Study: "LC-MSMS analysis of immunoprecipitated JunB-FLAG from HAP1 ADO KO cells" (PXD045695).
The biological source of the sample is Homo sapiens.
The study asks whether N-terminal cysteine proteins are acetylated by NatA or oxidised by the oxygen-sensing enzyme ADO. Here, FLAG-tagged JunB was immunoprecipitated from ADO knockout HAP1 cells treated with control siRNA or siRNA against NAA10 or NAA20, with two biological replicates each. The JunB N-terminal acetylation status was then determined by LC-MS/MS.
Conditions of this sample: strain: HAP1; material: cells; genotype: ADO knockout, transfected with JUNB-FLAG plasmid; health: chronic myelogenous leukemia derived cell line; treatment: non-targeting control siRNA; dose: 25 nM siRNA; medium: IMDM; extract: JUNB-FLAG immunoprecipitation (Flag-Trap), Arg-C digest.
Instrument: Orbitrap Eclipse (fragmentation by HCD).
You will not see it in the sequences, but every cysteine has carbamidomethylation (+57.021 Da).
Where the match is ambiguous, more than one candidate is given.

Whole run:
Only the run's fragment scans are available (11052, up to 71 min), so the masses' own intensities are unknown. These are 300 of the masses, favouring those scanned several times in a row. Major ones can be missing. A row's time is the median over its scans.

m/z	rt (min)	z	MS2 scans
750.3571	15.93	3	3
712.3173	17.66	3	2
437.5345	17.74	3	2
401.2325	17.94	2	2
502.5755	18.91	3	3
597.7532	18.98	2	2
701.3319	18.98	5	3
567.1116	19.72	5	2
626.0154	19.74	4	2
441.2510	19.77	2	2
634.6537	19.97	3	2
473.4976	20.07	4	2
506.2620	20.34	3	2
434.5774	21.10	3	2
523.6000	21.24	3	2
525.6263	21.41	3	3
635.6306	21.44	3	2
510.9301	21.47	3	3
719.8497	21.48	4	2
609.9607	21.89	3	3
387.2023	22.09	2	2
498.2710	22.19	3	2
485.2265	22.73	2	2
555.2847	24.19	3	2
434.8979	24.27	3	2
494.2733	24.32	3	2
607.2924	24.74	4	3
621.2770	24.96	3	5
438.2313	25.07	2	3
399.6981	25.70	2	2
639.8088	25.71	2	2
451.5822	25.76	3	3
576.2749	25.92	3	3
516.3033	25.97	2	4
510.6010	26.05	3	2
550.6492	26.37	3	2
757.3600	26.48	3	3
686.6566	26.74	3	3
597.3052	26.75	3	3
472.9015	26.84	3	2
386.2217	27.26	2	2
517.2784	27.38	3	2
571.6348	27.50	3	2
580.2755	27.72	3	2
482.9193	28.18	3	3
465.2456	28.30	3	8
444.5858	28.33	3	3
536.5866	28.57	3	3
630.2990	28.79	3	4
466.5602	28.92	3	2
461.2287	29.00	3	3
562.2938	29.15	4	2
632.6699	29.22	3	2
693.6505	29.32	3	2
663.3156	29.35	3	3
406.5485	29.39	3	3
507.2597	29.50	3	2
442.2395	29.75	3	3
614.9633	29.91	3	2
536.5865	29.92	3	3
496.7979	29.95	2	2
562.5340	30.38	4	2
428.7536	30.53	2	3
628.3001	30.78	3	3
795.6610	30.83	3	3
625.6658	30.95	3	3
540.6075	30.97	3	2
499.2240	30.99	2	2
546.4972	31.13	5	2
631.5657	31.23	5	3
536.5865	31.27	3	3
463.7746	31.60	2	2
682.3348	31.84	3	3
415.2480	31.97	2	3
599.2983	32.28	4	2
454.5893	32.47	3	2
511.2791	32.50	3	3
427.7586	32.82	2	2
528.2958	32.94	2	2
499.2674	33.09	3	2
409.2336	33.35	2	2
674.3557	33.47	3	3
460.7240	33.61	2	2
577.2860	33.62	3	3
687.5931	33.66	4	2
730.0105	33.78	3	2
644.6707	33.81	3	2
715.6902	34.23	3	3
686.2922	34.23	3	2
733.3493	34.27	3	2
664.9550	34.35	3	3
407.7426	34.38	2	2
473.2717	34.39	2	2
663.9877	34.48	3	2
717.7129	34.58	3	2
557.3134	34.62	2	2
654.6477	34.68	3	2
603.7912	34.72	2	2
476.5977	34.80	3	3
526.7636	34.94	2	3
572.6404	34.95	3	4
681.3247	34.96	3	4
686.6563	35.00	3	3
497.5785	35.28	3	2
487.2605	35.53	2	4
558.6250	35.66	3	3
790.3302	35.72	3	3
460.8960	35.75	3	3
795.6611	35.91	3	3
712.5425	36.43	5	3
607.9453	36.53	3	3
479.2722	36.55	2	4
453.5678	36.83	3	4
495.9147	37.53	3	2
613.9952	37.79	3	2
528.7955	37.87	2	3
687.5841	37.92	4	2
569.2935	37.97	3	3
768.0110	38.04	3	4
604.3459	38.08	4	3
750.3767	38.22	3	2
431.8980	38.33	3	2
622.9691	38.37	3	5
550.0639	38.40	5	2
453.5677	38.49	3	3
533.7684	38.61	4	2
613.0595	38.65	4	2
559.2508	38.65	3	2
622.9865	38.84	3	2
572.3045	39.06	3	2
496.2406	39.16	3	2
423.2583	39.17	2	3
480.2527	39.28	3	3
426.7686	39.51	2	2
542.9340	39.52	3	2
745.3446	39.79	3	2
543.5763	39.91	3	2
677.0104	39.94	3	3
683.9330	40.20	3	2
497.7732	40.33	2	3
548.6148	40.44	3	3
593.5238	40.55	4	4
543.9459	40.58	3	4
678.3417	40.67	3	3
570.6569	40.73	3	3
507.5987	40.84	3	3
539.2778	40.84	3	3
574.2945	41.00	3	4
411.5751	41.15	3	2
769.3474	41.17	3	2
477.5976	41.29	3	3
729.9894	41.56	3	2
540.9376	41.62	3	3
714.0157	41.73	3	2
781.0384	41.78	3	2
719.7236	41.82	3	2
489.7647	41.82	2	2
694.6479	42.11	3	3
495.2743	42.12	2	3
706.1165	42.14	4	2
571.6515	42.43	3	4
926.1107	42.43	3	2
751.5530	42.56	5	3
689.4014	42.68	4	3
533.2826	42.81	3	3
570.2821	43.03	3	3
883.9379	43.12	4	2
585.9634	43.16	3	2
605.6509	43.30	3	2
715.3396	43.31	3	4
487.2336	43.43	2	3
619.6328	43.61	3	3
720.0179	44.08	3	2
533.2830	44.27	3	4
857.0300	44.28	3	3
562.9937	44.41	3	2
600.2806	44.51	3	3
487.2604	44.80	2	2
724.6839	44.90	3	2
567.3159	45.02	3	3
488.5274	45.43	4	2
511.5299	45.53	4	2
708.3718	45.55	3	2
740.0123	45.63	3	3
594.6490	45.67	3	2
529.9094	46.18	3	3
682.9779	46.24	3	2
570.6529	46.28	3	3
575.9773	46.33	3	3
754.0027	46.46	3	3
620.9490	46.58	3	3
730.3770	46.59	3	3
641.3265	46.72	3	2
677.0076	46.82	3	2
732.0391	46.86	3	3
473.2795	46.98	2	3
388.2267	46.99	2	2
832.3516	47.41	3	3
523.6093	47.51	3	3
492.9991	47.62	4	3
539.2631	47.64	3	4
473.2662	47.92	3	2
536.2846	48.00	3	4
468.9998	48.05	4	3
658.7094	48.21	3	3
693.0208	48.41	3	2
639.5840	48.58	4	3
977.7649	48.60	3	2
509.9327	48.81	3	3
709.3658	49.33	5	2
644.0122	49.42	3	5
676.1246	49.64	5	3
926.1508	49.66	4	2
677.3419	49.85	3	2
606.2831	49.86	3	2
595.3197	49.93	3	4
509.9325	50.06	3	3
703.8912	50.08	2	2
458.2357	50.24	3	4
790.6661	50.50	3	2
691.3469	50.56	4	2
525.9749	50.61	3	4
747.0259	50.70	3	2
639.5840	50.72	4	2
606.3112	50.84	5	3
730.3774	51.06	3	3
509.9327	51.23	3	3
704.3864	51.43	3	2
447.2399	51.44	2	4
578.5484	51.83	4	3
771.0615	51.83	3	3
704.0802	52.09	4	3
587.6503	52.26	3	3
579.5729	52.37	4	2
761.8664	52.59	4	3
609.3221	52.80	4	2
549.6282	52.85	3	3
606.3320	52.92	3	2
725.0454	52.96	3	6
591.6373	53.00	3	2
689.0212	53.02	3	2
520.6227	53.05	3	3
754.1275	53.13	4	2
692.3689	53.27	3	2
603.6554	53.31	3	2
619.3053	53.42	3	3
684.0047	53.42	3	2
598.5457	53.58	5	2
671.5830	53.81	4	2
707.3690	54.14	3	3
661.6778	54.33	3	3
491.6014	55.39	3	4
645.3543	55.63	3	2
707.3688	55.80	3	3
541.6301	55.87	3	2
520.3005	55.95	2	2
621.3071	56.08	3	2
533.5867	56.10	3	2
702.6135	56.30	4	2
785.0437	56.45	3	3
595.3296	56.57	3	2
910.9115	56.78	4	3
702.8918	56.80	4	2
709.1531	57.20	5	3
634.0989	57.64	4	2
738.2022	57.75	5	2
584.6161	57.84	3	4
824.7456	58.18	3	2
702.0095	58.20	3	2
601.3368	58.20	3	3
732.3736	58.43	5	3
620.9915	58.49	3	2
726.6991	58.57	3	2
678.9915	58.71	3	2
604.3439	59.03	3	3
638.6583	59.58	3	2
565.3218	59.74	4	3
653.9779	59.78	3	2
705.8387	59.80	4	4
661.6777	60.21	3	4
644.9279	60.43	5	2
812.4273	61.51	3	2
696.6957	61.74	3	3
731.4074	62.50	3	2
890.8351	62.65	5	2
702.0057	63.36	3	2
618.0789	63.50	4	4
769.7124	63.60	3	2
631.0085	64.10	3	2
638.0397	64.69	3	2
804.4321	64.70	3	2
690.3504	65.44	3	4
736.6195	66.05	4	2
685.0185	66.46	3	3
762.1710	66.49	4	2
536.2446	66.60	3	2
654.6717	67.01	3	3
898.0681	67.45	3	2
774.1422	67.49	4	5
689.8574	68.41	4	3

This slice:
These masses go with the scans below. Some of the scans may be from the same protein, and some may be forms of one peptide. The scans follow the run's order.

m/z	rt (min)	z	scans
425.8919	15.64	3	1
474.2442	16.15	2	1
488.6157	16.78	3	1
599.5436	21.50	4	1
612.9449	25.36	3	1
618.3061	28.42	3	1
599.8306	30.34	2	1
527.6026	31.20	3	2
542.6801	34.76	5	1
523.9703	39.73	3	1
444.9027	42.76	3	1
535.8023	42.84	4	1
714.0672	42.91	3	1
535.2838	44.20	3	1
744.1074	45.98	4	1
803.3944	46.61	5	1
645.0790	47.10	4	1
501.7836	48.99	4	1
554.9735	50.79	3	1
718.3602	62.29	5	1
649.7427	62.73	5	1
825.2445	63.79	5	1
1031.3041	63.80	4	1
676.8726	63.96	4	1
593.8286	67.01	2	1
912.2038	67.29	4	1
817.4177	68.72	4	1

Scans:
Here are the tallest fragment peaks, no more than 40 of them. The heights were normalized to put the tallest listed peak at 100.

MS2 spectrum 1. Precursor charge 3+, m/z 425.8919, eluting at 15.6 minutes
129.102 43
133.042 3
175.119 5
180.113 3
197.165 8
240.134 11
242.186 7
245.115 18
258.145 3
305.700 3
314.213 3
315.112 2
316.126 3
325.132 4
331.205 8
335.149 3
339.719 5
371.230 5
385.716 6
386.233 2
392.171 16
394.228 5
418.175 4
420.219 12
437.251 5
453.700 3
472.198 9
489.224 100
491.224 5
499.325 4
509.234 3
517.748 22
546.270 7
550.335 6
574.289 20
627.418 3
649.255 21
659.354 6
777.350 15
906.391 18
Fragment matches: 175.119 -> y1, 335.149 -> y2, 392.171 -> y3, 489.224 -> y4, 245.115 -> y4^2, 649.255 -> y5, 325.132 -> y5^2, 777.350 -> y6, 906.391 -> y7, 453.700 -> y7^2, 517.748 -> y8^2, 574.289 -> y9^2, 242.186 -> b2, 499.325 -> b4, 627.418 -> b5, 314.213 -> b5^2, 394.228 -> b6^2, 472.198 -> y4-NH3, 509.234 -> y8-NH3^2, 305.700 -> b5-NH3^2, 385.716 -> b6-NH3^2, 420.219 -> parent-NH3^3, 240.134 -> int. KE-H2O, 258.145 -> int. KE, 315.112 -> int. CPG, 371.230 -> int. LKE, 418.175 -> int. EKC, 546.270 -> int. KEKC, 133.042 -> imm(C(cam))
Top candidate: KLKEKCPGCR
How sure: 0.99
Alternatives: none
Protein: Cystathionine beta-synthase (CBS, P35520)

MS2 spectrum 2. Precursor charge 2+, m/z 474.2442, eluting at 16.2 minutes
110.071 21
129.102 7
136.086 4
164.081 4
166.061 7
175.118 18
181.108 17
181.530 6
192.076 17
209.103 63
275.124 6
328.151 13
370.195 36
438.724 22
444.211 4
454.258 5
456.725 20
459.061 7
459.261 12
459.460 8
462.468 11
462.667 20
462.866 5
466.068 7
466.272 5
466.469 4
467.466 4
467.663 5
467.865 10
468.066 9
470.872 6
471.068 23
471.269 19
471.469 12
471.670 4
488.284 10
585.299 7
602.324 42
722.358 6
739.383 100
Fragment matches: 175.118 -> y1, 488.284 -> y4, 602.324 -> y5, 739.383 -> y6, 370.195 -> y6^2, 438.724 -> y7^2, 209.103 -> b2, 585.299 -> y5-NH3, 722.358 -> y6-NH3, 328.151 -> b3-H2O, 181.108 -> a2, 275.124 -> int. HH, 110.071 -> imm(H)
Top candidate: AHHNALER
How sure: 0.99
Alternatives: none
Protein: Protein max (MAX, P61244)

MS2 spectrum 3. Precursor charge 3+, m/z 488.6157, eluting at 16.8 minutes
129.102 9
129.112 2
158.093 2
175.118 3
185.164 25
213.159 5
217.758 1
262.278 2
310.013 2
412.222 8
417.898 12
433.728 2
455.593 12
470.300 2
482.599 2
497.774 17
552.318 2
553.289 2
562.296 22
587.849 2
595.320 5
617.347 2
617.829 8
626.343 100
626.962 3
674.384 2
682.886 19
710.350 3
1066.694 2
Fragment matches: 175.118 -> y1, 595.320 -> y5, 710.350 -> y6, 433.728 -> y7^2, 497.774 -> y8^2, 562.296 -> y9^2, 626.343 -> y10^2, 417.898 -> y10^3, 682.886 -> y11^2, 455.593 -> y11^3, 213.159 -> b2, 470.300 -> b4, 552.318 -> b9^2, 158.093 -> y1-NH3, 553.289 -> y9-H2O^2, 617.829 -> y10-NH3^2, 185.164 -> a2, 129.112 -> imm(R)
Top candidate: VIKEKRDAYVSR
How sure: 0.99
Alternatives: none
Protein: Glutathione reductase, mitochondrial (GSR, P00390)

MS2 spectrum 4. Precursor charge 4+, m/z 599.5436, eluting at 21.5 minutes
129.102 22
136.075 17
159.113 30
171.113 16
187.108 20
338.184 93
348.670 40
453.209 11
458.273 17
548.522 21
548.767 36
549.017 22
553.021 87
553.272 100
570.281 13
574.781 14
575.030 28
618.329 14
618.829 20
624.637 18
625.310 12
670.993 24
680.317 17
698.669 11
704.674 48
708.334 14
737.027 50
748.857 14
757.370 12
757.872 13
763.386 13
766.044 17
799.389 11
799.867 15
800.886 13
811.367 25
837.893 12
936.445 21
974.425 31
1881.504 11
Fragment matches: 338.184 -> y2, 453.209 -> y3, 348.670 -> y5^2, 811.367 -> y6, 974.425 -> y7, 680.317 -> y11^2, 670.993 -> y17^3, 704.674 -> y18^3, 737.027 -> y19^3, 553.021 -> y19^4, 766.044 -> y20^3, 574.781 -> y20^4, 187.108 -> b2, 553.272 -> b6-H2O, 159.113 -> a2, 136.075 -> imm(Y), 575.030 -> y20^4 iso1
Top candidate: VSPTGEKVTHTGQVYDDKDYR
How sure: 0.99
Alternatives: none
Protein: NADH dehydrogenase [ubiquinone] iron-sulfur protein 6, mitochondrial (NDUFS6, O75380)

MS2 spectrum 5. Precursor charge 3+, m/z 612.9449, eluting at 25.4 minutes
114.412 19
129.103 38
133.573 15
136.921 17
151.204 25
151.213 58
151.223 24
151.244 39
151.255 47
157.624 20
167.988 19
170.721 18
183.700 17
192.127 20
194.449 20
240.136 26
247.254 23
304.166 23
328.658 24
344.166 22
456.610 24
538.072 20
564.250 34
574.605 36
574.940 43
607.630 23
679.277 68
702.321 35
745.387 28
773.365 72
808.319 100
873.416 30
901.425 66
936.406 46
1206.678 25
Fragment matches: 304.166 -> y2, 564.250 -> y4, 679.277 -> y5, 808.319 -> y6, 936.406 -> y7, 574.605 -> y14^3, 702.321 -> b6, 773.365 -> b7, 901.425 -> b8, 574.940 -> y14^3 iso1
Top candidate: DVREAMAQKEDMEER
How sure: 0.99
Alternatives: none
Protein: Liprin-alpha-1 (PPFIA1, Q13136)

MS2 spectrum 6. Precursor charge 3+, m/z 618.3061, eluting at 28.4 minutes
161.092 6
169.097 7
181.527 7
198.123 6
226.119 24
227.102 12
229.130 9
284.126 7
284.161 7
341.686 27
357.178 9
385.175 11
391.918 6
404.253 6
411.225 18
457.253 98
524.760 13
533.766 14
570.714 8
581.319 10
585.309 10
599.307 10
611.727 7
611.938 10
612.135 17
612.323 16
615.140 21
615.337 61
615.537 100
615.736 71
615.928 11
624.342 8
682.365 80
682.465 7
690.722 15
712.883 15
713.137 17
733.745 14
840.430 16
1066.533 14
Fragment matches: 457.253 -> y5, 229.130 -> y5^2, 585.309 -> y6, 682.365 -> y7, 341.686 -> y7^2, 840.430 -> y9, 1066.533 -> y11, 533.766 -> y11^2, 357.178 -> b4, 599.307 -> b6, 524.760 -> y11-H2O^2, 161.092 -> a2, 226.119 -> int. PAG, 284.126 -> int. PEG, 385.175 -> int. TPEG, 411.225 -> int. PAIE
Top candidate: TSPAIESTPEGTPQPAGGR
How sure: 0.90
Alternatives: none
Protein: Inositol polyphosphate multikinase (IPMK, Q8NFU5)

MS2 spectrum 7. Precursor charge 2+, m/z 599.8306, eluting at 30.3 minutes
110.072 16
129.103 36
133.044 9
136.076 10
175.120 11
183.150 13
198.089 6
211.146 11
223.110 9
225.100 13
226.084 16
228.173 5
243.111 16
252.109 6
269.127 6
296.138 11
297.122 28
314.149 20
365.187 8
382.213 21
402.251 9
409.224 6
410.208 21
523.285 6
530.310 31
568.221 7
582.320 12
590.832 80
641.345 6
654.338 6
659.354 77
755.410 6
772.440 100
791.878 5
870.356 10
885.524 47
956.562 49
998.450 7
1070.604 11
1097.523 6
Fragment matches: 175.120 -> y1, 402.251 -> y3, 530.310 -> y4, 659.354 -> y5, 772.440 -> y6, 885.524 -> y7, 956.562 -> y8, 1070.604 -> y9, 243.111 -> b2, 314.149 -> b3, 641.345 -> y5-H2O, 755.410 -> y6-NH3, 225.100 -> b2-H2O, 226.084 -> b2-NH3, 296.138 -> b3-H2O, 297.122 -> b3-NH3, 409.224 -> b4-H2O, 410.208 -> b4-NH3, 590.832 -> parent-H2O^2
Top candidate: QNALLEQQVR
How sure: 0.99
Alternatives: none
Protein: Protein max (MAX, P61244)

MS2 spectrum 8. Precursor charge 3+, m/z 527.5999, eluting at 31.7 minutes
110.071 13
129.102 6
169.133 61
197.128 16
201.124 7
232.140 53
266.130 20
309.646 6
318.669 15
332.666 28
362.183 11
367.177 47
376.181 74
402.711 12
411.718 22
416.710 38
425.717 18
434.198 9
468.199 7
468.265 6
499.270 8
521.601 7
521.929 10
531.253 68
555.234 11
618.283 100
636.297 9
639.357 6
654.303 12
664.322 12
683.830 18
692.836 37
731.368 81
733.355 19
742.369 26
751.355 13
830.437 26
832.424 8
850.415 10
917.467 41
Fragment matches: 232.140 -> y2, 434.198 -> y4, 531.253 -> y5, 266.130 -> y5^2, 618.283 -> y6, 309.646 -> y6^2, 731.368 -> y7, 830.437 -> y8, 917.467 -> y9, 692.836 -> y13^2, 742.369 -> y14^2, 197.128 -> b2, 664.322 -> b6, 332.666 -> b6^2, 751.355 -> b7, 376.181 -> b7^2, 425.717 -> b8^2, 683.830 -> y13-H2O^2, 367.177 -> b7-H2O^2, 416.710 -> b8-H2O^2, 169.133 -> a2, 521.601 -> parent-H2O^3, 521.929 -> parent-NH3^3, 201.124 -> int. IS, 468.199 -> int. CGLH, 110.071 -> imm(H)
Top candidate: PVCGLHSVISPSDGR
How sure: 0.90
Alternatives: none

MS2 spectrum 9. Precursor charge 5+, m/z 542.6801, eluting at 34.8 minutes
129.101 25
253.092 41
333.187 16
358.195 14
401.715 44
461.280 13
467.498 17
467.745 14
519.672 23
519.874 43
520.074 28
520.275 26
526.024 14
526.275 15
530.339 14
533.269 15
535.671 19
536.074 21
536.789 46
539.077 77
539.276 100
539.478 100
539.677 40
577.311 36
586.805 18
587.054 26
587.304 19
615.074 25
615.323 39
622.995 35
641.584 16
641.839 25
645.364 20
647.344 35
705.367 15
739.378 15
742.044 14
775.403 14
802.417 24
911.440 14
Fragment matches: 333.187 -> y3, 461.280 -> y4, 647.344 -> y6, 775.403 -> y7, 536.789 -> y10^2, 358.195 -> y10^3, 577.311 -> y16^3, 622.995 -> y17^3, 519.672 -> y23^5, 253.092 -> b2, 911.440 -> b16^2, 539.077 -> parent-H2O^5, 539.276 -> parent-NH3^5, 519.874 -> y23^5 iso1, 520.074 -> y23^5 iso2, 520.275 -> y23^5 iso3, 539.478 -> parent-NH3^5 iso1, 539.677 -> parent-NH3^5 iso2
Top candidate: DHIKDSFHSLRDSVPSLQGEKASR
How sure: 0.90
Alternatives: none
Protein: Protein max (MAX, P61244)

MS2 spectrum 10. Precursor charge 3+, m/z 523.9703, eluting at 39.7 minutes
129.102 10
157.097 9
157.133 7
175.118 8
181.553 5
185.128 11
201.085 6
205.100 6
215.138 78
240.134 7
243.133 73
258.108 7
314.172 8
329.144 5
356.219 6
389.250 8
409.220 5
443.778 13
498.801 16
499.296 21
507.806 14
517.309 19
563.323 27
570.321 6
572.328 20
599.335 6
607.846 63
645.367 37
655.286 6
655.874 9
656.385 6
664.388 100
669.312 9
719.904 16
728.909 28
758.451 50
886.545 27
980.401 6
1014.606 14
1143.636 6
Fragment matches: 175.118 -> y1, 389.250 -> y3, 517.309 -> y4, 645.367 -> y5, 758.451 -> y6, 886.545 -> y7, 443.778 -> y7^2, 1014.606 -> y8, 507.806 -> y8^2, 572.328 -> y9^2, 607.846 -> y10^2, 664.388 -> y11^2, 728.909 -> y12^2, 243.133 -> b2, 356.219 -> b3, 499.296 -> y4-H2O, 498.801 -> y8-H2O^2, 563.323 -> y9-H2O^2, 599.335 -> y10-NH3^2, 655.874 -> y11-NH3^2, 719.904 -> y12-H2O^2, 215.138 -> a2, 157.133 -> int. LA-CO, 185.128 -> int. LA, 201.085 -> int. AE, 258.108 -> int. EQ, 314.172 -> int. ELA, 329.144 -> int. AEQ
Top candidate: LELAEQKLQQTLR
How sure: 0.99
Alternatives: none
Protein: Liprin-alpha-1 (PPFIA1, Q13136)

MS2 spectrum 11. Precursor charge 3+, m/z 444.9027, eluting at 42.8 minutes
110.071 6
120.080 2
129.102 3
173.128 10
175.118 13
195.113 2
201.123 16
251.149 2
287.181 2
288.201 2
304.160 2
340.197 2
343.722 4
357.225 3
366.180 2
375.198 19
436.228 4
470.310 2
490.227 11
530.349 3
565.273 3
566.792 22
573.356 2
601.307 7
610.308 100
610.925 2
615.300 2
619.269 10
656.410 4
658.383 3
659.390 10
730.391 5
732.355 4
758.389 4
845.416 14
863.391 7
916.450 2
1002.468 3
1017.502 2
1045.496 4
Fragment matches: 175.118 -> y1, 304.160 -> y2, 375.198 -> y3, 490.227 -> y4, 619.269 -> y5, 732.355 -> y6, 863.391 -> y7, 566.792 -> y9^2, 610.308 -> y10^2, 201.123 -> b2, 470.310 -> b4, 1002.468 -> y8-NH3, 601.307 -> y10-H2O^2, 173.128 -> a2, 357.225 -> int. SLR
Top candidate: ISLRMIEDAER
How sure: 0.99
Alternatives: none
Protein: Cystathionine beta-synthase (CBS, P35520)

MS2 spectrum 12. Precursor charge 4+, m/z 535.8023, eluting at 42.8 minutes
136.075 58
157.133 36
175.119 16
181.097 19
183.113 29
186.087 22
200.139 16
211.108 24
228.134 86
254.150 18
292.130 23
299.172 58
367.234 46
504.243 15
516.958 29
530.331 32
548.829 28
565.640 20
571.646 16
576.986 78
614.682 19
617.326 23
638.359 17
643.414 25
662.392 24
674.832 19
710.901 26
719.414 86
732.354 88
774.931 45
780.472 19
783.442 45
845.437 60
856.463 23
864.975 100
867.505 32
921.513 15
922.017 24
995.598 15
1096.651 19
Fragment matches: 175.119 -> y1, 530.331 -> y4, 643.414 -> y5, 780.472 -> y6, 867.505 -> y7, 995.598 -> y8, 1096.651 -> y9, 548.829 -> y9^2, 662.392 -> y11^2, 719.414 -> y12^2, 783.442 -> y13^2, 864.975 -> y14^2, 576.986 -> y14^3, 921.513 -> y15^2, 614.682 -> y15^3, 638.359 -> y16^3, 228.134 -> b2, 299.172 -> b3, 710.901 -> y12-NH3^2, 774.931 -> y13-NH3^2, 856.463 -> y14-NH3^2, 211.108 -> b2-NH3, 200.139 -> a2, 186.087 -> int. NA, 292.130 -> int. YQ, 136.075 -> imm(Y), 922.017 -> y15^2 iso1
Top candidate: LNAIYQNNLTKSHIEIIR
How sure: 0.99
Alternatives: none
Protein: Glutathione reductase, mitochondrial (GSR, P00390)
Likely co-fragmented peptide: GGIIDLEAER, charge 2, m/z 536.79; its peaks: 504.243 -> y4, 617.326 -> y5, 732.354 -> y6, 845.437 -> y7

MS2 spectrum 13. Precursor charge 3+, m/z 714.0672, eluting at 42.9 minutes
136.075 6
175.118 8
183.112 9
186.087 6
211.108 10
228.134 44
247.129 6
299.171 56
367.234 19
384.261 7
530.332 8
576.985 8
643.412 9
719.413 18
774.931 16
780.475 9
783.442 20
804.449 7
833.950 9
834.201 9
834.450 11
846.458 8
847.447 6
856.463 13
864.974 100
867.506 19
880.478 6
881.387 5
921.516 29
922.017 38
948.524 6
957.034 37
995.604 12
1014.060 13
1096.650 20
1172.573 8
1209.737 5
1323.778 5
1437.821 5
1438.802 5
Same neutral mass as scan 12, at another charge and at about the same time. The peaks in common include scan 12's y6, y7, y8, y9, y12^2, y13^2, y14^2 and y15^2.
Fragment matches: 175.118 -> y1, 530.332 -> y4, 643.412 -> y5, 780.475 -> y6, 867.506 -> y7, 995.604 -> y8, 1096.650 -> y9, 1209.737 -> y10, 1323.778 -> y11, 1437.821 -> y12, 719.413 -> y12^2, 783.442 -> y13^2, 864.974 -> y14^2, 921.516 -> y15^2, 957.034 -> y16^2, 1014.060 -> y17^2, 228.134 -> b2, 299.171 -> b3, 384.261 -> y3-NH3, 774.931 -> y13-NH3^2, 856.463 -> y14-NH3^2, 948.524 -> y16-NH3^2, 211.108 -> b2-NH3, 186.087 -> int. NA, 136.075 -> imm(Y), 922.017 -> y15^2 iso1
Top candidate: LNAIYQNNLTKSHIEIIR
How sure: 0.99
Alternatives: none
Protein: Glutathione reductase, mitochondrial (GSR, P00390)

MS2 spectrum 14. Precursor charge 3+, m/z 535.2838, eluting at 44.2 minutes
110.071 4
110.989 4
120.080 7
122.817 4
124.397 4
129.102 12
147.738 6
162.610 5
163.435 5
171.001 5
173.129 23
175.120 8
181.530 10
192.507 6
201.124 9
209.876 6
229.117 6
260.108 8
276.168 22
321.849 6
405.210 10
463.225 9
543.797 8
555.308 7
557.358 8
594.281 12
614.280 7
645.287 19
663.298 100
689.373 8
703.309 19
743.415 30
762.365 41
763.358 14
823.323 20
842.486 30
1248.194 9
Fragment matches: 175.120 -> y1, 276.168 -> y2, 405.210 -> y3, 663.298 -> y5, 762.365 -> y6, 743.415 -> b7, 842.486 -> b8, 645.287 -> y5-H2O, 201.124 -> int. VE-CO, 229.117 -> int. VE
Top candidate: IAKLMADVVEEETR
How sure: 0.99
Alternatives: none
Protein: mRNA-decapping enzyme 1A (DCP1A, Q9NPI6)

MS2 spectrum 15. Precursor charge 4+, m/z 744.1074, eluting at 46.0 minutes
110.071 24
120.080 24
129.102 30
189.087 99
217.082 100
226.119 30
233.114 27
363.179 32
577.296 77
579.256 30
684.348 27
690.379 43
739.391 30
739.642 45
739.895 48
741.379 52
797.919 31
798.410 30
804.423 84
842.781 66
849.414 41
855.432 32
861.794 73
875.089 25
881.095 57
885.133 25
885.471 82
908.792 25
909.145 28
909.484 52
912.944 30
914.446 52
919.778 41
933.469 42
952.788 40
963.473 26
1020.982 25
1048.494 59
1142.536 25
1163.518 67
Fragment matches: 233.114 -> y2, 577.296 -> y5, 690.379 -> y6, 804.423 -> y7, 933.469 -> y8, 1048.494 -> y9, 1163.518 -> y10, 919.778 -> y23^3, 217.082 -> b2, 579.256 -> b5, 849.414 -> b14^2, 963.473 -> b16^2, 1020.982 -> b17^2, 1142.536 -> b19^2, 914.446 -> b23^3, 952.788 -> b24^3, 189.087 -> a2, 226.119 -> int. PQ, 363.179 -> int. PQH, 110.071 -> imm(H), 120.080 -> imm(F)
Top candidate: SEPQHPKEKPFMFNLDDENIRTSDV
How sure: 0.90
Alternatives: none
Protein: Pleckstrin homology domain-containing family A member 2 (PLEKHA2, Q9HB19)

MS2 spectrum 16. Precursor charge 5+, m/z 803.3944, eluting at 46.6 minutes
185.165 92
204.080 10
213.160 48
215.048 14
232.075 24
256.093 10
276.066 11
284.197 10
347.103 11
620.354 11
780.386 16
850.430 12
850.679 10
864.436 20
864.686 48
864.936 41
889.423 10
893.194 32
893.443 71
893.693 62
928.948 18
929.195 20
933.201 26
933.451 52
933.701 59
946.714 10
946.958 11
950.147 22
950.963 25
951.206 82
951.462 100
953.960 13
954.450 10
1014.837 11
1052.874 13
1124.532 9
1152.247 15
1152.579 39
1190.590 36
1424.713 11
Fragment matches: 620.354 -> y5, 780.386 -> y6, 1124.532 -> y19^2, 1424.713 -> y24^2, 950.147 -> y24^3, 1014.837 -> y26^3, 1152.247 -> y32^3, 1190.590 -> y33^3, 213.160 -> b2, 284.197 -> b3, 185.165 -> a2, 347.103 -> int. ACD, 1152.579 -> y32^3 iso1
Top candidate: VIACDGGGGALGHPKVYINLDKETKTGTCGYCGLQFR
How sure: 0.90
Alternatives: none
Protein: NADH dehydrogenase [ubiquinone] iron-sulfur protein 6, mitochondrial (NDUFS6, O75380)

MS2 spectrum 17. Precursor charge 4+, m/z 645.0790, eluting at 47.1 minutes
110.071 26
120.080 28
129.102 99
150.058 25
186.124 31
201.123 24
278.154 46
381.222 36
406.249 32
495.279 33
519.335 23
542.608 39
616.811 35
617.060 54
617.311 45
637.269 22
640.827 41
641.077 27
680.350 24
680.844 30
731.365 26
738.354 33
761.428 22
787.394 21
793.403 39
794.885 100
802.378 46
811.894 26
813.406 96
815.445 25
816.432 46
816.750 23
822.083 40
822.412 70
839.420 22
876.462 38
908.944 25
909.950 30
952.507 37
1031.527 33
Fragment matches: 150.058 -> y1, 278.154 -> y2, 406.249 -> y3, 519.335 -> y4, 761.428 -> y6, 381.222 -> y6^2, 876.462 -> y7, 495.279 -> y8^2, 813.406 -> y13^2, 542.608 -> y13^3, 731.365 -> y18^3, 822.083 -> y21^3, 616.811 -> y21^4, 201.123 -> b2, 815.445 -> b8, 952.507 -> b9, 680.350 -> b12^2, 794.885 -> b14^2, 908.944 -> b16^2, 640.827 -> parent-NH3^4, 186.124 -> int. GK, 110.071 -> imm(H), 120.080 -> imm(F), 617.060 -> y21^4 iso1, 617.311 -> y21^4 iso2, 641.077 -> parent-NH3^4 iso1, 822.412 -> y21^3 iso1
Top candidate: ISGKMALNHPYFNDLDNQIKKM
How sure: 0.99
Alternatives: none
Protein: Cyclin-dependent kinase 1 (CDK1, P06493)

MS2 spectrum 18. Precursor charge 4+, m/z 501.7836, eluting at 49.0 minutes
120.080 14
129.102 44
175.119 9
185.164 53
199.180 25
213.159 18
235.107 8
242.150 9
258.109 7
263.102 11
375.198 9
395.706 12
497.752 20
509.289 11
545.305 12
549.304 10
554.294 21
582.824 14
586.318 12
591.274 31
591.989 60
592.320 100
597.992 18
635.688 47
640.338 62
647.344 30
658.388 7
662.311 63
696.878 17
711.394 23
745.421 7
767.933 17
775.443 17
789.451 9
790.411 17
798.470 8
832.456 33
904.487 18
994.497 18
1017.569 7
Fragment matches: 175.119 -> y1, 375.198 -> y3, 591.274 -> y5, 662.311 -> y6, 790.411 -> y7, 395.706 -> y7^2, 994.497 -> y9, 497.752 -> y9^2, 554.294 -> y10^2, 647.344 -> y12^2, 711.394 -> y13^2, 767.933 -> y14^2, 832.456 -> y15^2, 597.992 -> y16^3, 635.688 -> y17^3, 213.159 -> b2, 798.470 -> b7, 185.164 -> a2, 242.150 -> int. LQ, 258.109 -> int. QE, 120.080 -> imm(F)
Top candidate: VLQELKSVLGFKASEAER
How sure: 0.99
Alternatives: none
Protein: Vezatin (VEZT, Q9HBM0)

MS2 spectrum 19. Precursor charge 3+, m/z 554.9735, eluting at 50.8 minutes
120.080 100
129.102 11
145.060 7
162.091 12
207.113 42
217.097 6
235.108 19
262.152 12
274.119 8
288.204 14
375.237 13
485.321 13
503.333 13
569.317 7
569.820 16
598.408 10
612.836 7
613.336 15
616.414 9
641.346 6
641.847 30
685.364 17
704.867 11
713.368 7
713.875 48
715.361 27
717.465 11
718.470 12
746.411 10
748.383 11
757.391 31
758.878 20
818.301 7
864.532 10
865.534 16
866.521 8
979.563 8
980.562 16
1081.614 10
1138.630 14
Fragment matches: 288.204 -> y2, 746.411 -> y6, 375.237 -> b3, 685.364 -> y12-H2O^2, 120.080 -> imm(F)
Top candidate: KFVDEGIKTLEDLR
How sure: 0.60
Alternatives: none
Protein: DNA polymerase beta (POLB, P06746), if the peptide is right

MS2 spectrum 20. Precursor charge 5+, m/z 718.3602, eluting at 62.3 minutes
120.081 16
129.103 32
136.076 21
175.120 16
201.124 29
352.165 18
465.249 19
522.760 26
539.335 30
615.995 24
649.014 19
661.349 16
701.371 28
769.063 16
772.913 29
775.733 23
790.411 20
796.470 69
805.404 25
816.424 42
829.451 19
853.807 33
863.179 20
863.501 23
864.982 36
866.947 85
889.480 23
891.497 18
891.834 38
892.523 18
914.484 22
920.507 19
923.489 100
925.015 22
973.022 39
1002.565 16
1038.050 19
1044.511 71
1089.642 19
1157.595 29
Fragment matches: 175.120 -> y1, 790.411 -> y6, 889.480 -> y7, 1002.565 -> y8, 816.424 -> y13^2, 866.947 -> y14^2, 923.489 -> y15^2, 615.995 -> y15^3, 973.022 -> y16^2, 649.014 -> y16^3, 701.371 -> b7, 465.249 -> b9^2, 1044.511 -> b10, 522.760 -> b10^2, 1157.595 -> b11, 914.484 -> y15-H2O^2
Top candidate: MGDLKGVLDDLQDNEVLTENEKELVEQEKTR
How sure: 0.90
Alternatives: none
Protein: Caspase recruitment domain-containing protein 8 (CARD8, Q9Y2G2)

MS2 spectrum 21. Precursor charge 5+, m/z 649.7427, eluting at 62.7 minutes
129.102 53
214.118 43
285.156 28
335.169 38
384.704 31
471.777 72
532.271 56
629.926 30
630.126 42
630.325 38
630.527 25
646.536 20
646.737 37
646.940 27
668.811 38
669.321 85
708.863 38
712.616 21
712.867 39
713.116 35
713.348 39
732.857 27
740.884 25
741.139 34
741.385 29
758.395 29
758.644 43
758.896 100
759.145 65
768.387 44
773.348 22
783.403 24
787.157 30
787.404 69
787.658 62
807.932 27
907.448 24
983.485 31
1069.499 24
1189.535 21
Fragment matches: 532.271 -> y4, 669.321 -> y5, 335.169 -> y5^2, 768.387 -> y6, 384.704 -> y6^2, 1189.535 -> y9, 668.811 -> y10^2, 732.857 -> y11^2, 629.926 -> y26^5, 214.118 -> b2, 285.156 -> b3, 630.126 -> y26^5 iso1, 630.325 -> y26^5 iso2, 630.527 -> y26^5 iso3
Top candidate: VNALKNLQVKCAQIEAKFYEEVHDLER
How sure: 0.90
Alternatives: none
Protein: Nucleosome assembly protein 1-like 1 (NAP1L1, P55209)

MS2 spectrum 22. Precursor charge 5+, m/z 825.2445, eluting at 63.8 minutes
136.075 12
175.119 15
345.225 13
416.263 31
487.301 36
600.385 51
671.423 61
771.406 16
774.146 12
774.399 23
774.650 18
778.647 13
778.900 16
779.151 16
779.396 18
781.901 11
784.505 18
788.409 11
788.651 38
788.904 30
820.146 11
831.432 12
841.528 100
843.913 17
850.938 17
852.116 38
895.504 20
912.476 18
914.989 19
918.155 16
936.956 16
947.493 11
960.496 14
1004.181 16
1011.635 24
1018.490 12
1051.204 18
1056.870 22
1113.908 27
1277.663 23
Fragment matches: 175.119 -> y1, 345.225 -> y3, 416.263 -> y4, 487.301 -> y5, 600.385 -> y6, 671.423 -> y7, 784.505 -> y8, 841.528 -> y9, 1011.635 -> y11, 850.938 -> b15^2, 914.989 -> b16^2, 771.406 -> b21^3, 1277.663 -> b23^2, 852.116 -> b23^3, 918.155 -> b25^3, 1004.181 -> b28^3, 1056.870 -> b30^3
Top candidate: ISLRMIEDAERDGTLKPGDTIIEPTSGNTGIGLALAAAVR
How sure: 0.90
Alternatives: none
Protein: Cystathionine beta-synthase (CBS, P35520)

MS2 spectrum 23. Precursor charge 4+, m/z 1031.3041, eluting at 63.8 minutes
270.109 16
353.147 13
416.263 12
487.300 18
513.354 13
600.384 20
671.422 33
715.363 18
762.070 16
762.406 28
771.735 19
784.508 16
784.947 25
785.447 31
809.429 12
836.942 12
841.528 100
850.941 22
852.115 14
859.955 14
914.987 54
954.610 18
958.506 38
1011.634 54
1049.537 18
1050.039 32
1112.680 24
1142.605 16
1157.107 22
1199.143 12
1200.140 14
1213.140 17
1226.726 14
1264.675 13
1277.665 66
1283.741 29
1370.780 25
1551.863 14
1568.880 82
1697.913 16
Same neutral mass as scan 22, in a different charge state and at about the same time. The peaks in common include that scan's b23^3, y4, y5, y6, y7, y8, y9 and y11.
Fragment matches: 416.263 -> y4, 487.300 -> y5, 600.384 -> y6, 671.422 -> y7, 784.508 -> y8, 841.528 -> y9, 954.610 -> y10, 1011.634 -> y11, 1112.680 -> y12, 1226.726 -> y13, 1283.741 -> y14, 1370.780 -> y15, 1568.880 -> y17, 784.947 -> y17^2, 1697.913 -> y18, 958.506 -> b8, 715.363 -> b12^2, 850.941 -> b15^2, 914.987 -> b16^2, 1049.537 -> b19^2, 1213.140 -> b22^2, 1277.665 -> b23^2, 852.115 -> b23^3, 1551.863 -> y17-NH3, 270.109 -> int. PGD, 785.447 -> y17^2 iso1, 1050.039 -> b19^2 iso1
Top candidate: ISLRMIEDAERDGTLKPGDTIIEPTSGNTGIGLALAAAVR
How sure: 0.90
Alternatives: none
Protein: Cystathionine beta-synthase (CBS, P35520)

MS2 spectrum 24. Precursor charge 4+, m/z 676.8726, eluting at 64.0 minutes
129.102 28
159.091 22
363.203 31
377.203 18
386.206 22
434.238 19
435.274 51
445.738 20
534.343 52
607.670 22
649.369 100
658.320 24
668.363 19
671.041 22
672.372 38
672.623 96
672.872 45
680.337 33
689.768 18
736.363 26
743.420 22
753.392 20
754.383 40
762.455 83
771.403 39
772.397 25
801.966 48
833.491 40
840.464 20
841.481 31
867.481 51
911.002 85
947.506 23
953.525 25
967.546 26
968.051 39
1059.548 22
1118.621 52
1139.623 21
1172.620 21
Fragment matches: 435.274 -> y3, 534.343 -> y4, 649.369 -> y5, 762.455 -> y6, 833.491 -> y7, 1118.621 -> y10, 801.966 -> y14^2, 867.481 -> y15^2, 911.002 -> y16^2, 607.670 -> y16^3, 967.546 -> y17^2, 658.320 -> b6, 771.403 -> b7, 386.206 -> b7^2, 743.420 -> y13-H2O^2, 753.392 -> b7-H2O, 754.383 -> b7-NH3, 377.203 -> b7-H2O^2, 434.238 -> b8-NH3^2, 672.372 -> parent-H2O^4, 672.623 -> parent-NH3^4, 672.872 -> parent-NH3^4 iso1, 968.051 -> y17^2 iso1
Top candidate: QSKNEALLSMVEKKGDLALDVLFR
How sure: 0.90
Alternatives: none
Protein: Caspase recruitment domain-containing protein 8 (CARD8, Q9Y2G2)

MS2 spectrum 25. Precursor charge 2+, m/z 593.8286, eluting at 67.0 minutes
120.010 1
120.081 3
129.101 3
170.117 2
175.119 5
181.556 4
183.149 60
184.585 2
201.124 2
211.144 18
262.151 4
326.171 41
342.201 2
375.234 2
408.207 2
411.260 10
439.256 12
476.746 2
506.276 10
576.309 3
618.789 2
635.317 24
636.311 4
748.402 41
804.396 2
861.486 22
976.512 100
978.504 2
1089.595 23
Fragment matches: 175.119 -> y1, 262.151 -> y2, 375.234 -> y3, 506.276 -> y4, 635.317 -> y5, 748.402 -> y6, 861.486 -> y7, 976.512 -> y8, 1089.595 -> y9, 211.144 -> b2, 326.171 -> b3, 439.256 -> b4, 183.149 -> a2, 411.260 -> a4, 201.124 -> int. LS, 342.201 -> int. IDI
Top candidate: PIDILEMLSR
How sure: 0.99
Alternatives: none
Protein: mRNA-decapping enzyme 1A (DCP1A, Q9NPI6)

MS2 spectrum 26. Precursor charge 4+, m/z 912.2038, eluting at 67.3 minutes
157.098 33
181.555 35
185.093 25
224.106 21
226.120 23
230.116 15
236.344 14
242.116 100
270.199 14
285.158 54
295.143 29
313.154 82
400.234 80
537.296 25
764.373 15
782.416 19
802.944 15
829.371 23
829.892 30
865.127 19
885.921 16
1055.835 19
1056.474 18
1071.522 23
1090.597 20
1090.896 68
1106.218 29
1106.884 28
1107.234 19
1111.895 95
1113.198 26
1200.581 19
Fragment matches: 400.234 -> y3, 537.296 -> y4, 1056.474 -> y8, 829.371 -> y13^2, 885.921 -> y14^2, 1111.895 -> y28^3, 185.093 -> b2, 242.116 -> b3, 313.154 -> b4, 224.106 -> b3-H2O, 295.143 -> b4-H2O, 157.098 -> a2, 285.158 -> a4, 226.120 -> int. PQ, 230.116 -> int. TQ
Top candidate: SPGAPGPLTLKEVEELEQLTQQLMQDM(+15.99)EHPQR
How sure: 0.45
Alternatives: SPGAPGPLTLKEVEELEQLTQQLM(+15.99)QDMEHPQR, probability 0.15
Protein: Zyxin (ZYX, Q15942), if the peptide is right

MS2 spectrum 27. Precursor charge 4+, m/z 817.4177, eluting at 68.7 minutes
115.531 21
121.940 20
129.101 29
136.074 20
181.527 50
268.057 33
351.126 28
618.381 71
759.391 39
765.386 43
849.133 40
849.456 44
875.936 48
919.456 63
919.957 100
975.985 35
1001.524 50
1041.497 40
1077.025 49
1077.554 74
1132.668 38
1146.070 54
Fragment matches: 618.381 -> y5, 875.936 -> y15^2, 919.456 -> y16^2, 975.985 -> y17^2, 1077.025 -> y19^2, 759.391 -> b7, 1001.524 -> b9, 919.957 -> y16^2 iso1
Top candidate: EKVSSIDLEIDSLSSLLDDMTKNDPFKAR
How sure: 0.90
Alternatives: none
Protein: Zyxin (ZYX, Q15942)

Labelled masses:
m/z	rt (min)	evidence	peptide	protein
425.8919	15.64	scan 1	KLKEKCPGCR	CBS
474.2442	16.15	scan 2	AHHNALER	MAX
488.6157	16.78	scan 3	VIKEKRDAYVSR	GSR
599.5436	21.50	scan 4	VSPTGEKVTHTGQVYDDKDYR	NDUFS6
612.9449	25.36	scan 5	DVREAMAQKEDMEER	PPFIA1
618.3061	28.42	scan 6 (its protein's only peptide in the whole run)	TSPAIESTPEGTPQPAGGR	IPMK (rests on one peptide)
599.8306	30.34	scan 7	QNALLEQQVR	MAX
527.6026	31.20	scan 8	PVCGLHSVISPSDGR	-
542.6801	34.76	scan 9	DHIKDSFHSLRDSVPSLQGEKASR	MAX
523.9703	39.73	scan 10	LELAEQKLQQTLR	PPFIA1
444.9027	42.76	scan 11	ISLRMIEDAER	CBS
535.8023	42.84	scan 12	LNAIYQNNLTKSHIEIIR	GSR
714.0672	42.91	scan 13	LNAIYQNNLTKSHIEIIR	GSR
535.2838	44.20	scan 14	IAKLMADVVEEETR	DCP1A
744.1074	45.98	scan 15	SEPQHPKEKPFMFNLDDENIRTSDV	PLEKHA2
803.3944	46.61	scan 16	VIACDGGGGALGHPKVYINLDKETKTGTCGYCGLQFR	NDUFS6
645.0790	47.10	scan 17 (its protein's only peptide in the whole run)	ISGKMALNHPYFNDLDNQIKKM	CDK1 (rests on one peptide)
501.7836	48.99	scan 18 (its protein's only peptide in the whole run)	VLQELKSVLGFKASEAER	VEZT (rests on one peptide)
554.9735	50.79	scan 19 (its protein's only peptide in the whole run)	KFVDEGIKTLEDLR (uncertain)	POLB, if the peptide is right (rests on one peptide)
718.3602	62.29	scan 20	MGDLKGVLDDLQDNEVLTENEKELVEQEKTR	CARD8
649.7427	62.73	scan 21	VNALKNLQVKCAQIEAKFYEEVHDLER	NAP1L1
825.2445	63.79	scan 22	ISLRMIEDAERDGTLKPGDTIIEPTSGNTGIGLALAAAVR	CBS
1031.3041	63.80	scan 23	ISLRMIEDAERDGTLKPGDTIIEPTSGNTGIGLALAAAVR	CBS
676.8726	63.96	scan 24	QSKNEALLSMVEKKGDLALDVLFR	CARD8
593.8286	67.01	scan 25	PIDILEMLSR	DCP1A
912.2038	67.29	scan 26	SPGAPGPLTLKEVEELEQLTQQLMQDM(+15.99)EHPQR (only a guess)	ZYX, if the peptide is right
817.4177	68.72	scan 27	EKVSSIDLEIDSLSSLLDDMTKNDPFKAR	ZYX

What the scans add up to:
- Scans 1, 11, 22 and 23: 3 peptides of Cystathionine beta-synthase (CBS, P35520). These scans cover residues 122-161 and 267-276 of its 551 residues.
- Scans 2, 7 and 9: 3 peptides of Protein max (MAX, P61244). These scans cover residues 26-33, 37-60 and 91-100 of its 160 residues.
- Scans 3, 12 and 13: 2 peptides of Glutathione reductase, mitochondrial (GSR, P00390). These scans cover residues 142-171 of its 522 residues.
- Scans 4 and 16: 2 peptides of NADH dehydrogenase [ubiquinone] iron-sulfur protein 6, mitochondrial (NDUFS6, O75380). These scans cover residues 32-52 and 84-120 of its 124 residues.
- Scans 5 and 10: 2 peptides of Liprin-alpha-1 (PPFIA1, Q13136). These scans cover residues 307-321 and 371-383 of its 1202 residues.
- Scans 14 and 25: 2 peptides of mRNA-decapping enzyme 1A (DCP1A, Q9NPI6). These scans cover residues 118-131 and 154-163 of its 582 residues.
- Scans 20 and 24: 2 peptides of Caspase recruitment domain-containing protein 8 (CARD8, Q9Y2G2). These scans cover residues 465-519 of its 537 residues.